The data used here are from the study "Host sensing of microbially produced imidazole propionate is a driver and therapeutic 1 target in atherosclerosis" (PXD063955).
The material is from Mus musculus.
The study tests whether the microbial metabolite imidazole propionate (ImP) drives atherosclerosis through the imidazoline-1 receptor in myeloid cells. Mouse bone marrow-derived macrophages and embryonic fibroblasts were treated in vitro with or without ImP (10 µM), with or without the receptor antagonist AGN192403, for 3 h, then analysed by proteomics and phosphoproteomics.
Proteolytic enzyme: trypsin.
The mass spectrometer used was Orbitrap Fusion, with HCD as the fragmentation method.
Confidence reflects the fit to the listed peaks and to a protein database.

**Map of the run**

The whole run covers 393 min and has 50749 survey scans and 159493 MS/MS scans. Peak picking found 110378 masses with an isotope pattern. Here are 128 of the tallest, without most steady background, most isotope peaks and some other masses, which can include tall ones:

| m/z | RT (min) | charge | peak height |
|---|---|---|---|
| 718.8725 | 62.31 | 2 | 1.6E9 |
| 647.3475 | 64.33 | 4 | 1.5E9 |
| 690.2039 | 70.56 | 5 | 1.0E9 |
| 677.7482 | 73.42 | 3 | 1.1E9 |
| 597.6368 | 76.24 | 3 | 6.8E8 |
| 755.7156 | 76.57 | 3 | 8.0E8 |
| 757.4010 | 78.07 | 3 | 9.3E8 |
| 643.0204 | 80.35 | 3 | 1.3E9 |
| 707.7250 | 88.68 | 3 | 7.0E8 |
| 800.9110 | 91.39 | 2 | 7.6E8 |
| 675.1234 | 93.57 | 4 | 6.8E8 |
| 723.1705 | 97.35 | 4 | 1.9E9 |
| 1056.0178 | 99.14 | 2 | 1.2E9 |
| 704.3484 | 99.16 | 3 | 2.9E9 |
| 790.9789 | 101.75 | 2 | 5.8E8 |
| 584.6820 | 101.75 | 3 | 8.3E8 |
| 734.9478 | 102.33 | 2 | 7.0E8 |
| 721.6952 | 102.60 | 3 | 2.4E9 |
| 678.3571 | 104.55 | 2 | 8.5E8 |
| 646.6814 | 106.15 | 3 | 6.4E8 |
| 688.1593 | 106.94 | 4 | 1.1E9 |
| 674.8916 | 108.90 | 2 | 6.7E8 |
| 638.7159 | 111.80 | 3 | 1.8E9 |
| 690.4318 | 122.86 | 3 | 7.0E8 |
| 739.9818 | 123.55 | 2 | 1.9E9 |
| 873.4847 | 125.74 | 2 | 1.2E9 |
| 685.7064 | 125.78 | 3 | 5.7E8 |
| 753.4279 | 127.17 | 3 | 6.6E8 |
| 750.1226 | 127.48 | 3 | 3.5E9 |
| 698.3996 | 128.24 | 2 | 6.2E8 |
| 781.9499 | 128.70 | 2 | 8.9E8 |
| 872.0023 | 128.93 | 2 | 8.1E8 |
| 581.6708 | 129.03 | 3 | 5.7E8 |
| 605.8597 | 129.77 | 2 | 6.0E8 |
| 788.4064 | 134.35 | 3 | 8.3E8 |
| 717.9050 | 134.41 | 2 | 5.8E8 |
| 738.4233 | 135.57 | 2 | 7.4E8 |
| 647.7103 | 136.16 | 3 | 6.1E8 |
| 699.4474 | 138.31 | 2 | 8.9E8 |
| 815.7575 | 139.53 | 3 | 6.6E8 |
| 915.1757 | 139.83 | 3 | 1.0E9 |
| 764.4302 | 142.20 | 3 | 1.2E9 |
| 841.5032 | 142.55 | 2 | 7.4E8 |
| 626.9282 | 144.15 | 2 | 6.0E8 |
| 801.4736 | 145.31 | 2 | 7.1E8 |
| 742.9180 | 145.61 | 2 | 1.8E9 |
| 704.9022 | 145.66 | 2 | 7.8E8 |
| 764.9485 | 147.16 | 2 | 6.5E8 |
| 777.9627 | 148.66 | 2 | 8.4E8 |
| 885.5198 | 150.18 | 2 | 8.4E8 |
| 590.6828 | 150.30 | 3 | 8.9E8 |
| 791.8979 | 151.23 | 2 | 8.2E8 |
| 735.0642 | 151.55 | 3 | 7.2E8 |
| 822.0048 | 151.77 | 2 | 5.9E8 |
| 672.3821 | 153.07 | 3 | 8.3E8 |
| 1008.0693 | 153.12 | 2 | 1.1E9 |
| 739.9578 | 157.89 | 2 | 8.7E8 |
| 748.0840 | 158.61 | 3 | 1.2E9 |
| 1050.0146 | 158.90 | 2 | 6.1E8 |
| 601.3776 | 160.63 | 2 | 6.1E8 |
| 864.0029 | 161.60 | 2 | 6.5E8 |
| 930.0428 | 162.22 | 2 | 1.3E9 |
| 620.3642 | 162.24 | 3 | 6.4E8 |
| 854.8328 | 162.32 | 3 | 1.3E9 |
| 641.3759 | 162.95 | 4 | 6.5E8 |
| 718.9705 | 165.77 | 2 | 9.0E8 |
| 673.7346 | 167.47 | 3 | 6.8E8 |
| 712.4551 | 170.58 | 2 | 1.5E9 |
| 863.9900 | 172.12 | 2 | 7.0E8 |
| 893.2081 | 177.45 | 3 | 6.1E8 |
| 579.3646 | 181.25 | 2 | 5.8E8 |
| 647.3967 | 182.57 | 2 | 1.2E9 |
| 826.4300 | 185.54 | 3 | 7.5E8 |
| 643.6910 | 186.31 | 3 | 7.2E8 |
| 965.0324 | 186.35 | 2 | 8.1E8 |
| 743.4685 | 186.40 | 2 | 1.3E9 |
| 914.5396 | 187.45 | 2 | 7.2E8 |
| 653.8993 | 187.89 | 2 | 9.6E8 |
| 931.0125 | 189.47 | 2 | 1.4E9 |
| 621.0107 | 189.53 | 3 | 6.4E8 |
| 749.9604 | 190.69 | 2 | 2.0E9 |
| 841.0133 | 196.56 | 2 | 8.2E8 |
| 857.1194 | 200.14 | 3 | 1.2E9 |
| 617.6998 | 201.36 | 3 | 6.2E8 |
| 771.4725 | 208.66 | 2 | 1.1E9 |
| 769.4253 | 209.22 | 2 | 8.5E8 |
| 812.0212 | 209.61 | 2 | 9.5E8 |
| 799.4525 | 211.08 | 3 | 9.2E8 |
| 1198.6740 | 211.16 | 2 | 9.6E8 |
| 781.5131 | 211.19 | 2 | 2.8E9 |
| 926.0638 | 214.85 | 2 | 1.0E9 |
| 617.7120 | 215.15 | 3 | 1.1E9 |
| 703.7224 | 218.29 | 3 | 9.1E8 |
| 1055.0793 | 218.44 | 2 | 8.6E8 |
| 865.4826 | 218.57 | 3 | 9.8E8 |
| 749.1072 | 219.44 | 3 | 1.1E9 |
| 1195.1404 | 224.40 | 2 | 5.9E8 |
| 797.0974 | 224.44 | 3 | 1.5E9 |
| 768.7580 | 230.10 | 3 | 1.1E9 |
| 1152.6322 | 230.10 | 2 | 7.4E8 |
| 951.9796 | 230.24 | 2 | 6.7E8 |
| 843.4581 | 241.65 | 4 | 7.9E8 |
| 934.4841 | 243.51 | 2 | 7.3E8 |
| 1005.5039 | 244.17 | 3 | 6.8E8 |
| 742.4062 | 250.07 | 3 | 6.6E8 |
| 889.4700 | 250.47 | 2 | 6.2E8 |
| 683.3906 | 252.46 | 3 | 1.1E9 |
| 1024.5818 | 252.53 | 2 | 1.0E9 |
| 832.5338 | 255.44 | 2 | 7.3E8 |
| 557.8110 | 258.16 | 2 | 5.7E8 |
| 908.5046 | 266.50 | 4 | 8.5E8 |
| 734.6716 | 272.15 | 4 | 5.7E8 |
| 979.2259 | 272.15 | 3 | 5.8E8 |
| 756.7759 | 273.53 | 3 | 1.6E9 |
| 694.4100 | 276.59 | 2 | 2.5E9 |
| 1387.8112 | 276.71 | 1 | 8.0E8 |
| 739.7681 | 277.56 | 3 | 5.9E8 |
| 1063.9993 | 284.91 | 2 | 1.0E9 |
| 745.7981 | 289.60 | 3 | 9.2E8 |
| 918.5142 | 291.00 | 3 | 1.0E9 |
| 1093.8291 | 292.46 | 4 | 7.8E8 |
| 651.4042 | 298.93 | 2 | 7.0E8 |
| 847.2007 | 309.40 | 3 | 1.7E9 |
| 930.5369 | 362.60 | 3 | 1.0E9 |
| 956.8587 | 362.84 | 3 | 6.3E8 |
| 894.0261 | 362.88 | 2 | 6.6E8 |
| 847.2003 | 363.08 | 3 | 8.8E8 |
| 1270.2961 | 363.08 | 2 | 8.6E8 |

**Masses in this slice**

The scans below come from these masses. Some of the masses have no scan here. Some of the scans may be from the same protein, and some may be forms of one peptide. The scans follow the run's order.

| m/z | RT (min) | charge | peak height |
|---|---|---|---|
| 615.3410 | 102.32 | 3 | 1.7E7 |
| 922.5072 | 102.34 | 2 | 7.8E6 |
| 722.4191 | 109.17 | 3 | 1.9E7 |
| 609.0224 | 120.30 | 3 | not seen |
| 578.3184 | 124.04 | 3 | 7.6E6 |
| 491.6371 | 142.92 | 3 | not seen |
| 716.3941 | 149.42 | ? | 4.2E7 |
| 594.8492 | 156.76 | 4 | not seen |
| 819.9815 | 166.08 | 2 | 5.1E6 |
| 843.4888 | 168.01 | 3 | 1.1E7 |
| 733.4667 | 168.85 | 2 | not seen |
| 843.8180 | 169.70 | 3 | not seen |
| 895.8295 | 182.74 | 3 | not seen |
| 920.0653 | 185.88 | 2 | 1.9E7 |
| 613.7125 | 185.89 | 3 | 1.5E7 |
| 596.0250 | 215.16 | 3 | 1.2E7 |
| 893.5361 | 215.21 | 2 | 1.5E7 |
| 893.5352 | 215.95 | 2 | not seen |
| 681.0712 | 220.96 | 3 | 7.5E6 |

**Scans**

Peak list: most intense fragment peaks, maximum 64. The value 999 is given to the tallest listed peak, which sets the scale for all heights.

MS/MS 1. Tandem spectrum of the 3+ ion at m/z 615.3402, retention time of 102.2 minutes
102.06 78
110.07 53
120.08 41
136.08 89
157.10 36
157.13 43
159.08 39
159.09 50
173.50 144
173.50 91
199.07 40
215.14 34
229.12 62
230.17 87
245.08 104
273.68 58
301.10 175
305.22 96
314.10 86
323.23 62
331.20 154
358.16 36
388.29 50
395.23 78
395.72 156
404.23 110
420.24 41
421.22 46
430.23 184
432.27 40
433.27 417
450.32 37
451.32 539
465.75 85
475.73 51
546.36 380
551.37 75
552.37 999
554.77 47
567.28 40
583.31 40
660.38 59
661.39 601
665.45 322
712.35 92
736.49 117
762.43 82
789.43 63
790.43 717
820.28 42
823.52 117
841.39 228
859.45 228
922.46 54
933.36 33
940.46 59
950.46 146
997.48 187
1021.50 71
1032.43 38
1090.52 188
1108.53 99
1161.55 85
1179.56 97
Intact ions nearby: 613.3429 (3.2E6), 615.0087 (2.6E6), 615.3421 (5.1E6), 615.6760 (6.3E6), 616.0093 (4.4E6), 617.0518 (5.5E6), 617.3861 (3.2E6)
Leading candidate: [TMTpro]-QLDEC[Carbamidomethyl]ASAITK[TMTpro]
Posterior probability: 99%
Other candidates: none in contention
Fragment assignments: imm. E 102.06; int AS 159.08; int IT 215.14; int LD 229.12; int DE 245.08; whole tag 305.22; int LDE 358.16; b1 433.27; y1 451.32; b2 546.36; y2 552.37; b3 661.39; y3 665.45; y4 736.49; a4 762.43; b4 790.43; y5 823.52; a5 922.46; b5 950.46; b6 1021.50; b7-H2O 1090.52; b7 1108.53; b8-H2O 1161.55; b8 1179.56

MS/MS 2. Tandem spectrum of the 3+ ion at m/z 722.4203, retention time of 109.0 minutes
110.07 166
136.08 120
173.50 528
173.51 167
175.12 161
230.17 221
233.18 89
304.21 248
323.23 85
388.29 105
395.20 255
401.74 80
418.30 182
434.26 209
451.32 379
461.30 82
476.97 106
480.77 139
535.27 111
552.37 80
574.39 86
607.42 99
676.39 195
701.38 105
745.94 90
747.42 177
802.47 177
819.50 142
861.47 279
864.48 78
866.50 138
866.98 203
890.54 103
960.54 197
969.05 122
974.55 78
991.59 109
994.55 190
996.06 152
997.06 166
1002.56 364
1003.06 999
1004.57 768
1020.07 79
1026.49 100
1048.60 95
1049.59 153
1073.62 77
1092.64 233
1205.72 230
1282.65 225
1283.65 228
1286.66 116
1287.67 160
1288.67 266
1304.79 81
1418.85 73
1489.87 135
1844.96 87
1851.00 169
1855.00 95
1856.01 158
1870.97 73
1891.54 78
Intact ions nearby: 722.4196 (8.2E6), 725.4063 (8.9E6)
Leading candidate: [TMTpro]-ELEANVLTTAPDRK[TMTpro]
Posterior probability: 99%
Other candidates: none in contention
Fragment assignments: y2^2+ 304.21; y4-NH3^2+ 401.74; b1 434.26; y1 451.32; y2 607.42; b3 676.39; b4 747.42; y4-NH3 802.47; y4 819.50; b5 861.47; y13^2+ 866.50; y5 890.54; b6 960.54; y6-NH3 974.55; y6 991.59; b7 1073.62; y7 1092.64; y8 1205.72; y9 1304.79; y10 1418.85; y11 1489.87

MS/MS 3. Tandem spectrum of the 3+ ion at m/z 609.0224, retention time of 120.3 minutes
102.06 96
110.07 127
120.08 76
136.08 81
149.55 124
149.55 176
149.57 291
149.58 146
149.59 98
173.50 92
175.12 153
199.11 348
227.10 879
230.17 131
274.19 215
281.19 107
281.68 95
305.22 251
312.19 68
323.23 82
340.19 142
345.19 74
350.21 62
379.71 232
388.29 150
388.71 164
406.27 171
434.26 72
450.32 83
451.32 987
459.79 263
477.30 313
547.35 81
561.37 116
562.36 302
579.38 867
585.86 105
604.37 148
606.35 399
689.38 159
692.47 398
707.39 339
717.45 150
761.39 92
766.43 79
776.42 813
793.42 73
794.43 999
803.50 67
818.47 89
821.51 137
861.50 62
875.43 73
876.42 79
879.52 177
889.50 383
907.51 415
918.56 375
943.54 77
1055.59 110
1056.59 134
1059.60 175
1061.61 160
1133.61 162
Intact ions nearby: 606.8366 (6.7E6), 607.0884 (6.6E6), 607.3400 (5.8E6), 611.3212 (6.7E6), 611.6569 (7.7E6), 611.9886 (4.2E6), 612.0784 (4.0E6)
Leading candidate: [TMTpro]-TAETSLPEIQK[TMTpro]
Posterior probability: 99%
Other candidates: none in contention
Fragment assignments: imm. E 102.06; int PE-CO 199.11; int PE 227.10; y2-NH3^2+ 281.68; whole tag 305.22; int LPE 340.19; b1 406.27; y1 451.32; y5^2+ 459.79; b2 477.30; y2-H2O 561.37; y2-NH3 562.36; y2 579.38; b3 606.35; b4-H2O 689.38; y3 692.47; b4 707.39; a5 766.43; b5-H2O 776.42; b5 794.43; y4-H2O 803.50; y4 821.51; a6 879.52; b6-H2O 889.50; b6 907.51; y5 918.56; b8 1133.61

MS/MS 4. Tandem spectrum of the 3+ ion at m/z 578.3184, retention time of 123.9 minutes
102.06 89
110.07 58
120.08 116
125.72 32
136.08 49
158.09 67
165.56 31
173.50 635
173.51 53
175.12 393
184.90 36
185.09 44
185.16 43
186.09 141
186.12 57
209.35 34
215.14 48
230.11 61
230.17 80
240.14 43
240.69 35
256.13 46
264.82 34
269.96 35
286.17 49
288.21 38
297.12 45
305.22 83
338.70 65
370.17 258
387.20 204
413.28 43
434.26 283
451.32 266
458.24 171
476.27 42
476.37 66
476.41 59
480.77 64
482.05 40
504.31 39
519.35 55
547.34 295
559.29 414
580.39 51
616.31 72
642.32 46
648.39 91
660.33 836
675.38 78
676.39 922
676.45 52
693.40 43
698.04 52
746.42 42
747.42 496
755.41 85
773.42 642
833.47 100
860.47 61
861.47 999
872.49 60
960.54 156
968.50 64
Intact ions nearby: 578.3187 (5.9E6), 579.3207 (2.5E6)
Compared with scan 2, this peptide measures about 432.31 Da lighter. Recurring here: that scan's b1, b3, b4, b5 and b6. Shifted by that mass: scan 2's y2 to 175.12 (y1 here), y4 to 387.20 (y3 here), y5 to 458.24 (y4 here), y6 to 559.29 (y5 here), y7 to 660.33 (y6 here).
Leading candidate: [TMTpro]-ELEANVLTTAPDR
Posterior probability: 99%
Other candidates: none in contention
Fragment assignments: imm. E 102.06; y1-NH3 158.09; y1 175.12; int AN 186.09; int LT 215.14; whole tag 305.22; y3-NH3 370.17; y3 387.20; b1 434.26; y4 458.24; a2 519.35; b2 547.34; y5 559.29; y6-H2O 642.32; a3 648.39; y6 660.33; b3 676.39; b4 747.42; y7-H2O 755.41; y7 773.42; a5 833.47; b5 861.47; y8 872.49; b6 960.54

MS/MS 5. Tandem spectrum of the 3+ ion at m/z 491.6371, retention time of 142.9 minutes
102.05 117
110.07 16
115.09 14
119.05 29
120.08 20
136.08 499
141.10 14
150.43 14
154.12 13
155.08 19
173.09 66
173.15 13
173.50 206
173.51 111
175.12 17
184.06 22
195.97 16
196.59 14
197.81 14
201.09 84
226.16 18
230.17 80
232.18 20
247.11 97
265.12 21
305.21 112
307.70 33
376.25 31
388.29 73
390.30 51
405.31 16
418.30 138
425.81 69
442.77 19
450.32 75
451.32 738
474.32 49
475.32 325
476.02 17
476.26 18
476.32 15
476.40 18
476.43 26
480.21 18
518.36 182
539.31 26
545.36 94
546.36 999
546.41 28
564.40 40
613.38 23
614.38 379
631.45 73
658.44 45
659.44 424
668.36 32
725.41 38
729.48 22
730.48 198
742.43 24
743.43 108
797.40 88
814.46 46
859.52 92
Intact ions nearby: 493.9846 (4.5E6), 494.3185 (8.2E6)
Leading candidate: [TMTpro]-LGAIAEYK[TMTpro]
Posterior probability: 99%
Other candidates: none in contention
Fragment assignments: imm. E 102.05; imm. Y 136.08; int AE-CO 173.09; int AE 201.09; y1^2+ 226.16; whole tag 305.21; y2^2+ 307.70; a1 390.30; b1 418.30; y1 451.32; b2 475.32; a3 518.36; b3 546.36; y2 614.38; a4 631.45; b4 659.44; y3-H2O 725.41; b5 730.48; y3 743.43; y4 814.46; b6 859.52

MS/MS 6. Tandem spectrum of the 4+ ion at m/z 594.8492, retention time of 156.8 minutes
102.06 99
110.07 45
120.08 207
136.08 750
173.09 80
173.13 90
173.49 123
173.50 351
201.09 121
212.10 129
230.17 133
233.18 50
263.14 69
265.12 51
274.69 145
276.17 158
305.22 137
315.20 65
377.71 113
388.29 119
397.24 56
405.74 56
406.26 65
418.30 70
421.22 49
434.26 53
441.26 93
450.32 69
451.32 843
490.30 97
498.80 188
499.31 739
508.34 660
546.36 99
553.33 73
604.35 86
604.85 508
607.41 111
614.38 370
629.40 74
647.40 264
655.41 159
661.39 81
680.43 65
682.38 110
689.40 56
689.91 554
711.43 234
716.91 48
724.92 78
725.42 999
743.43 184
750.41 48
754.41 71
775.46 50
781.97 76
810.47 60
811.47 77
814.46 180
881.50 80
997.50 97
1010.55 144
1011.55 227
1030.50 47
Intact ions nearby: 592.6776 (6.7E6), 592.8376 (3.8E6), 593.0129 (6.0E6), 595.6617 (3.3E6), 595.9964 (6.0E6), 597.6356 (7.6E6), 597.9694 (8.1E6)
Relative to scan 5, the neutral mass is about 903.48 Da heavier. The peaks in common include that scan's y1, y2, y3 and y4.
Leading candidate: [TMTpro]-EMK[TMTpro]PNLGAIAEYK[TMTpro]
Posterior probability: 99%
Other candidates: none in contention
Fragment assignments: imm. E 102.06; imm. Y 136.08; int AE-CO 173.09; int AE 201.09; int PN 212.10; whole tag 305.22; a1 406.26; b1 434.26; y1 451.32; b3-H2O^2+ 490.30; b3^2+ 499.31; b5^2+ 604.85; y2 614.38; b6^2+ 661.39; b7^2+ 689.91; b8-NH3^2+ 716.91; b8^2+ 725.42; y3 743.43; b9^2+ 781.97; y4 814.46

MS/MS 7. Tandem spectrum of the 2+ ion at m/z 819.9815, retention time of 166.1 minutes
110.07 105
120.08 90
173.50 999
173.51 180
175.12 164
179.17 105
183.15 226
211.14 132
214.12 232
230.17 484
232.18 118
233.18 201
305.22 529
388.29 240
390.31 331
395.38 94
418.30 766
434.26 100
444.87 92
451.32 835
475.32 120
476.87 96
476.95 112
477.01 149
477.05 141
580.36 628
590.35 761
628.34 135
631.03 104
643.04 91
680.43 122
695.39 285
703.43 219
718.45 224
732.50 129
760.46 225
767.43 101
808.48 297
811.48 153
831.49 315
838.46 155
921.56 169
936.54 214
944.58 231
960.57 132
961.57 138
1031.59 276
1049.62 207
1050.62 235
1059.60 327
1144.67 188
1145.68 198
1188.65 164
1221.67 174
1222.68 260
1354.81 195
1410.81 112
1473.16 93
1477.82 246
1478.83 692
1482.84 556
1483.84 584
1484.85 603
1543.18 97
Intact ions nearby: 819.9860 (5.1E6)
Leading candidate: [TMTpro]-LGDLGAIDEK[TMTpro]
Posterior probability: 99%
Other candidates: none in contention
Fragment assignments: whole tag 305.22; a1 390.31; b1 418.30; y1 451.32; b2 475.32; y2 580.36; b3 590.35; y3 695.39; b4 703.43; b5 760.46; y4 808.48; b6 831.49; y6 936.54; b7 944.58; y7 1049.62; y7 isotope 1050.62; b8 1059.60; b9 1188.65; y9 1221.67; y9 isotope 1222.68

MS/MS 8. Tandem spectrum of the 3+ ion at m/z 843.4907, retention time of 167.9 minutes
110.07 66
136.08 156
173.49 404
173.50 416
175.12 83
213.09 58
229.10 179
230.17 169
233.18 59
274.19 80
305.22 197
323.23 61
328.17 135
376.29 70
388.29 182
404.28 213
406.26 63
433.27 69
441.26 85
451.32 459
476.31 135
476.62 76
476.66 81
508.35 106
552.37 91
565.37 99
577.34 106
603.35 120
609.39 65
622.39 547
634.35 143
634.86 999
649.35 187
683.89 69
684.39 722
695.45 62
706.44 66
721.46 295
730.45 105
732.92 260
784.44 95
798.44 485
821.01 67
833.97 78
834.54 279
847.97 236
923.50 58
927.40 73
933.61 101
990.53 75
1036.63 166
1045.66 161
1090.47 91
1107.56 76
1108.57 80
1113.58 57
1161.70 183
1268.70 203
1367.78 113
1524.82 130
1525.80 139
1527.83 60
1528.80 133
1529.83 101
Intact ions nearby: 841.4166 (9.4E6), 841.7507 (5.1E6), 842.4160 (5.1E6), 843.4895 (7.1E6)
Leading candidate: [TMTpro]-VK[TMTpro]DSDDVPMVLVGNK[TMTpro]
Posterior probability: 99%
Other candidates: none in contention
Fragment assignments: int PM 229.10; whole tag 305.22; int VPM 328.17; a1 376.29; b1 404.28; int PMVL 441.26; y1 451.32; b3^2+ 476.31; y2 565.37; b5^2+ 577.34; y3 622.39; b6^2+ 634.86; b7^2+ 684.39; y4 721.46; b8^2+ 732.92; b9^2+ 798.44; y5 834.54; b10^2+ 847.97; y6 933.61; y8 1161.70; b6 1268.70; b7 1367.78

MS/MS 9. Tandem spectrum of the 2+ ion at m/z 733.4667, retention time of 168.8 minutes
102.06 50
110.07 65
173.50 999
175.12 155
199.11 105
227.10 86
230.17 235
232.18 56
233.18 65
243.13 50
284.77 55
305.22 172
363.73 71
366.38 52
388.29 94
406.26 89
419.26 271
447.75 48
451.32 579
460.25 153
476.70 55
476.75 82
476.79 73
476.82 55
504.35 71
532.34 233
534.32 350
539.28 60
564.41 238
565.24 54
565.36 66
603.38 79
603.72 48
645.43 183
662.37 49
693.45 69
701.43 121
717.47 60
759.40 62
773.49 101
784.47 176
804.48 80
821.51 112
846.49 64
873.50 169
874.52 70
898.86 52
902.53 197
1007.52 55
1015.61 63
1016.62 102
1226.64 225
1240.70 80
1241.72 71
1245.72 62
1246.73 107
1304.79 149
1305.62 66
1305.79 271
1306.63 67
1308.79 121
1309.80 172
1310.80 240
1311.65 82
Leading candidate: [TMTpro]-NLLQELK[TMTpro]
Posterior probability: 99%
Other candidates: none in contention
Fragment assignments: imm. E 102.06; whole tag 305.22; b1 419.26; y1 451.32; a2 504.35; b2 532.34; y2 564.41; b3 645.43; y3 693.45; b4 773.49; y4-NH3 804.48; y4 821.51; b5 902.53; b6 1015.61

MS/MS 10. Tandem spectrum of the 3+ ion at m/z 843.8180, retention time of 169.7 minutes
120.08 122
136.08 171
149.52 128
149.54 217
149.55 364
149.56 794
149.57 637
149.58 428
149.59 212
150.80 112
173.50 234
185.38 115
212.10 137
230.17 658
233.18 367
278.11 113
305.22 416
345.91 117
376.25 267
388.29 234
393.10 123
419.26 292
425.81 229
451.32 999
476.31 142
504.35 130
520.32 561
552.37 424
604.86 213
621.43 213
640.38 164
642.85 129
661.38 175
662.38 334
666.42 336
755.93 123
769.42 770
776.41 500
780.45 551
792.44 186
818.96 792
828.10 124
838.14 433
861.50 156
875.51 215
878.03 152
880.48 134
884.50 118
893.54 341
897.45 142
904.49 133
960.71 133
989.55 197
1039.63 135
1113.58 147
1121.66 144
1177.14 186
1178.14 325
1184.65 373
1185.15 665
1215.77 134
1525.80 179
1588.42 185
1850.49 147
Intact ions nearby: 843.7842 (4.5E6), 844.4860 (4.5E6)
Leading candidate: [TMTpro]-NIEDK[TMTpro]AEEVINNTK[TMTpro]
Posterior probability: 99%
Other candidates: none in contention
Fragment assignments: whole tag 305.22; b1 419.26; y1 451.32; a2 504.35; y2 552.37; b5^2+ 604.86; b6^2+ 640.38; b3 661.38; y3 666.42; b8^2+ 769.42; b4 776.41; y4 780.45; b9^2+ 818.96; prec-NH3^3+ 838.14; b10^2+ 875.51; y5 893.54; b12^2+ 989.55; y7 1121.66

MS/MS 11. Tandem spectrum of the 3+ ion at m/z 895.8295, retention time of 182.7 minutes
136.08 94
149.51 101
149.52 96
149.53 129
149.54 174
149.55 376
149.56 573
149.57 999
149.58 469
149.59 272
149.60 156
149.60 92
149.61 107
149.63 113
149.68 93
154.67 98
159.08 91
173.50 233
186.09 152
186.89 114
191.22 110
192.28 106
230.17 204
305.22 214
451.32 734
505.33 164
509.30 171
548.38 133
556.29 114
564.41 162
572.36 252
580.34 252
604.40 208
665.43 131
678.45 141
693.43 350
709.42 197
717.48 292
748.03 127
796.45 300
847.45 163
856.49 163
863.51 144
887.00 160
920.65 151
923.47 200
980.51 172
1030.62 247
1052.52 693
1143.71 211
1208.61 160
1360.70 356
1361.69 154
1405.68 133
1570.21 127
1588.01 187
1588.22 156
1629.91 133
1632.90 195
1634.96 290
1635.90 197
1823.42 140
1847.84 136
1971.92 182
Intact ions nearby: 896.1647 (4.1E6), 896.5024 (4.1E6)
Leading candidate: [TMTpro]-VVTLQGQIIEQSGTMSGGGSK[TMTpro]
Posterior probability: 90%
Other candidates: none in contention
Fragment assignments: whole tag 305.22; y1 451.32; b3 604.40; y5 709.42; b4 717.48; y6 796.45; b7 1030.62; b8 1143.71

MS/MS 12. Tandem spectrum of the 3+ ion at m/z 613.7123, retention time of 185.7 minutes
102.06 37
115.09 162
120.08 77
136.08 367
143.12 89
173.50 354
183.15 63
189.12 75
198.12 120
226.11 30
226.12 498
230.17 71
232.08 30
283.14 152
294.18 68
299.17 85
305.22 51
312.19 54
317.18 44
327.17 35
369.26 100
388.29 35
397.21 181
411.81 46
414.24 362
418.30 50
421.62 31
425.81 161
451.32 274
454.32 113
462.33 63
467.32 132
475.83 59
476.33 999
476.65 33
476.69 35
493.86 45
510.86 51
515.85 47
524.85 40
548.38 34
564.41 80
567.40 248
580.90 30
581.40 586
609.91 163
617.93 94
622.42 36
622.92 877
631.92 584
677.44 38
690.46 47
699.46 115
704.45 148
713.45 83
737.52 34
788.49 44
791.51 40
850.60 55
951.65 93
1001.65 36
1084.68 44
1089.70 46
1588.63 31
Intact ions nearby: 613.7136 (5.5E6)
Leading candidate: [TMTpro]-K[TMTpro]LTPITYPQGL
Posterior probability: 99%
Other candidates: none in contention
Fragment assignments: imm. Y 136.08; y2 189.12; int PQ-CO 198.12; int PQ 226.12; int PQG 283.14; int LTP-H2O 294.18; y3-H2O 299.17; whole tag 305.22; int LTP 312.19; y3 317.18; b1^2+ 369.26; y4-NH3 397.21; y4 414.24; b2^2+ 425.81; b3-H2O^2+ 467.32; b3^2+ 476.33; b4-H2O^2+ 515.85; b4^2+ 524.85; b5^2+ 581.40; b6-H2O^2+ 622.92; b6^2+ 631.92; b7-H2O^2+ 704.45; b7^2+ 713.45; b1 737.52; b2 850.60; b3 951.65

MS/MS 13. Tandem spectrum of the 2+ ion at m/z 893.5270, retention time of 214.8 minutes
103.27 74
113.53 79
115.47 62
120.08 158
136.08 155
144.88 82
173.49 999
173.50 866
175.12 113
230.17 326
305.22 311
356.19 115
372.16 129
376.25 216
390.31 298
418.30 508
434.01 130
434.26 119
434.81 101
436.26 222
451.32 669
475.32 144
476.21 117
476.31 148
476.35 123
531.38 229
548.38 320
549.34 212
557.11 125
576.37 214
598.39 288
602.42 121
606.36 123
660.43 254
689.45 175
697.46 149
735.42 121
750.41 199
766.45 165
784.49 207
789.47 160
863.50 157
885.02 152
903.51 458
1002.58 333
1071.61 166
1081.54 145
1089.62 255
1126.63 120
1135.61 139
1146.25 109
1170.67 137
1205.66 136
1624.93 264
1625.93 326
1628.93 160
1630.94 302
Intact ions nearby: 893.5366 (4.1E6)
Leading candidate: [TMTpro]-LLEENVSVFK[TMTpro]
Posterior probability: 90%
Other candidates: none in contention
Fragment assignments: imm. F 120.08; whole tag 305.22; a1 390.31; b1 418.30; y1 451.32; b2 531.38; y2 598.39; b3 660.43; y3 697.46; y4 784.49; b4 789.47; prec-NH3^2+ 885.02; b5 903.51; b6 1002.58; b7-H2O 1071.61; b7 1089.62; b8-H2O 1170.67

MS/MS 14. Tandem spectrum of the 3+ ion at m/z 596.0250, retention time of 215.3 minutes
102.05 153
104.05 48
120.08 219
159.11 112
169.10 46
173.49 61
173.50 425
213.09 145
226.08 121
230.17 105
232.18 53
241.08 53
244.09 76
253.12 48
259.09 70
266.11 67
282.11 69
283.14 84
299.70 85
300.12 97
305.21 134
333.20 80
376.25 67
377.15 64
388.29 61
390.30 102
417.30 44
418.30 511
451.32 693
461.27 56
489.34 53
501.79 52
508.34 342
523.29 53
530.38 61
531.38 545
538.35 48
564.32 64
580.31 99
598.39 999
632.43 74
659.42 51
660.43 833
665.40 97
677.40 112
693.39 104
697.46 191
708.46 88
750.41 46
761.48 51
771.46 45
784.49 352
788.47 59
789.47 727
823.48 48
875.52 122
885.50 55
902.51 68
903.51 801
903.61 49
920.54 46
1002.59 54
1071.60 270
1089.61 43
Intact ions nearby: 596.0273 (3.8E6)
Same neutral mass as scan 13, in a different charge state and at about the same time. Shared peaks include that scan's b4, b5, b6, b7, y1, y2, y3 and y4.
Leading candidate: [TMTpro]-LLEENVSVFK[TMTpro]
Posterior probability: 99%
Other candidates: none in contention
Fragment assignments: imm. E 102.05; imm. F 120.08; int EN-H2O 226.08; int EE-H2O 241.08; int EN 244.09; int EE 259.09; y2^2+ 299.70; whole tag 305.21; a1 390.30; b1 418.30; y1 451.32; b2 531.38; y2 598.39; a3 632.43; b3 660.43; y3 697.46; a4 761.48; b4-H2O 771.46; y4 784.49; b4 789.47; a5 875.52; b5-H2O 885.50; b5 903.51; b6 1002.59; b7-H2O 1071.60; b7 1089.61

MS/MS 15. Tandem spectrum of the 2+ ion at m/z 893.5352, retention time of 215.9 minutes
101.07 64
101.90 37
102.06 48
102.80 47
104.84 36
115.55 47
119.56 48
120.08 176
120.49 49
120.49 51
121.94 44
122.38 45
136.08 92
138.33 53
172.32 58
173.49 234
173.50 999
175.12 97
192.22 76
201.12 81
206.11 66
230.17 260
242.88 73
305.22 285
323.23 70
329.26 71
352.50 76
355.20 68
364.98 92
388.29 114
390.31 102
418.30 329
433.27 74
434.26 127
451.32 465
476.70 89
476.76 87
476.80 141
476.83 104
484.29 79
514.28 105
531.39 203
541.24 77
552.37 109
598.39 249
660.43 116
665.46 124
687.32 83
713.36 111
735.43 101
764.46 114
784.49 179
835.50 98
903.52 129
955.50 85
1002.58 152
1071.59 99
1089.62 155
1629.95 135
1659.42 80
Same neutral mass as scan 14, at another charge. Recurring here: that scan's b2, b3, b5, b6, b7, y1, y2 and y4.
Leading candidate: [TMTpro]-LLEENVSVFK[TMTpro]
Posterior probability: 99%
Other candidates: none in contention
Fragment assignments: imm. E 102.06; imm. F 120.08; whole tag 305.22; a1 390.31; b1 418.30; y1 451.32; b2 531.39; y2 598.39; b3 660.43; y4 784.49; b5 903.52; b6 1002.58; b7 1089.62

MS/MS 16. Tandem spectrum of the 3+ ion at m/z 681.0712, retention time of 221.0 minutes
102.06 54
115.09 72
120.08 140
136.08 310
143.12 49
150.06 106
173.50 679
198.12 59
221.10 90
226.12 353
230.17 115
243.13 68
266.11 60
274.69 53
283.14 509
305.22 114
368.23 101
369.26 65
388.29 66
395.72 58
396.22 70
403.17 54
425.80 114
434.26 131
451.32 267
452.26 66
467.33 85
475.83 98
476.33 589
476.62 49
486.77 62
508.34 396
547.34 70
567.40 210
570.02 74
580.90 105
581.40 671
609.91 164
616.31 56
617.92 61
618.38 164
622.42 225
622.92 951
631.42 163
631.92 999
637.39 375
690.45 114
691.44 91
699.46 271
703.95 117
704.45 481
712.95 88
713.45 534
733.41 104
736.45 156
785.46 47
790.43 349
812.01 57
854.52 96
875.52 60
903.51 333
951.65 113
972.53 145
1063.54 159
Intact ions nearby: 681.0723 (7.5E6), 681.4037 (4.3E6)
Relative to scan 12, this peptide measures about 202.08 Da heavier. The peaks in common include scan 12's b1^2+, b2^2+, b3, b3^2+, b5^2+, b6^2+ and b7^2+. Moved by the same mass: scan 12's y4 to 616.31 (y6 here).
Leading candidate: [TMTpro]-K[TMTpro]LTPITYPQGLAM
Posterior probability: 99%
Other candidates: none in contention
Fragment assignments: imm. Y 136.08; y1 150.06; int PQ-CO 198.12; y2 221.10; int PQ 226.12; int PQG 283.14; whole tag 305.22; b1^2+ 369.26; int PQGL 396.22; b2^2+ 425.80; b3-H2O^2+ 467.33; b3^2+ 476.33; b5^2+ 581.40; y6 616.31; b6-H2O^2+ 622.92; b6^2+ 631.92; b7-H2O^2+ 704.45; b7^2+ 713.45; b10^2+ 854.52; b3 951.65

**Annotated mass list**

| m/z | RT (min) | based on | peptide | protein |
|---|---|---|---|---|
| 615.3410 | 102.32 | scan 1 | [TMTpro]-QLDEC[Carbamidomethyl]ASAITK[TMTpro] | Smc4 |
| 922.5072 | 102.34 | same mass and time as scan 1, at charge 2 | [TMTpro]-QLDEC[Carbamidomethyl]ASAITK[TMTpro] | Smc4 |
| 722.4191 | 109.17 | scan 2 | [TMTpro]-ELEANVLTTAPDRK[TMTpro] | Smc4 |
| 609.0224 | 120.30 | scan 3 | [TMTpro]-TAETSLPEIQK[TMTpro] | Smc4 |
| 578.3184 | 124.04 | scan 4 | [TMTpro]-ELEANVLTTAPDR | Smc4 |
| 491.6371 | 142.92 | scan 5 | [TMTpro]-LGAIAEYK[TMTpro] | Smc4 |
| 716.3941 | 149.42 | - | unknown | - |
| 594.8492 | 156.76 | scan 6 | [TMTpro]-EMK[TMTpro]PNLGAIAEYK[TMTpro] | Smc4 |
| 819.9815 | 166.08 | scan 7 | [TMTpro]-LGDLGAIDEK[TMTpro] | Smc4 |
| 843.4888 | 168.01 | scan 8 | [TMTpro]-VK[TMTpro]DSDDVPMVLVGNK[TMTpro] | Nras (or a close relative) |
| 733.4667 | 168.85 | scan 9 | [TMTpro]-NLLQELK[TMTpro] | Smc4 |
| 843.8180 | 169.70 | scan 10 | [TMTpro]-NIEDK[TMTpro]AEEVINNTK[TMTpro] | Smc4 |
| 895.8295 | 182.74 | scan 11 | [TMTpro]-VVTLQGQIIEQSGTMSGGGSK[TMTpro] | Smc4 |
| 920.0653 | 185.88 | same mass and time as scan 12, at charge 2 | [TMTpro]-K[TMTpro]LTPITYPQGL | Rac1 |
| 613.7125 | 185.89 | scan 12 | [TMTpro]-K[TMTpro]LTPITYPQGL | Rac1 |
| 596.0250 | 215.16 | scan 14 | [TMTpro]-LLEENVSVFK[TMTpro] | Smc4 |
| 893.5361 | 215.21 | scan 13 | [TMTpro]-LLEENVSVFK[TMTpro] | Smc4 |
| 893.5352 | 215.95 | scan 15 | [TMTpro]-LLEENVSVFK[TMTpro] | Smc4 |
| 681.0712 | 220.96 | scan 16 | [TMTpro]-K[TMTpro]LTPITYPQGLAM | Rac1 |

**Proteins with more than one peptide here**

- Scans 1, 2, 3, 4, 5, 6, 7, 9, 10, 11, 13, 14 and 15: 11 peptides of Structural maintenance of chromosomes protein 4 (Smc4, Q8CG47). These scans cover residues 617-626, 735-755, 839-852, 856-865, 910-920, 962-986, 990-996 and 1083-1095 of its 1286 residues.
- Scans 12 and 16: 2 peptides of Ras-related C3 botulinum toxin substrate 1 (Rac1, P63001). These scans cover residues 133-145 of its 192 residues.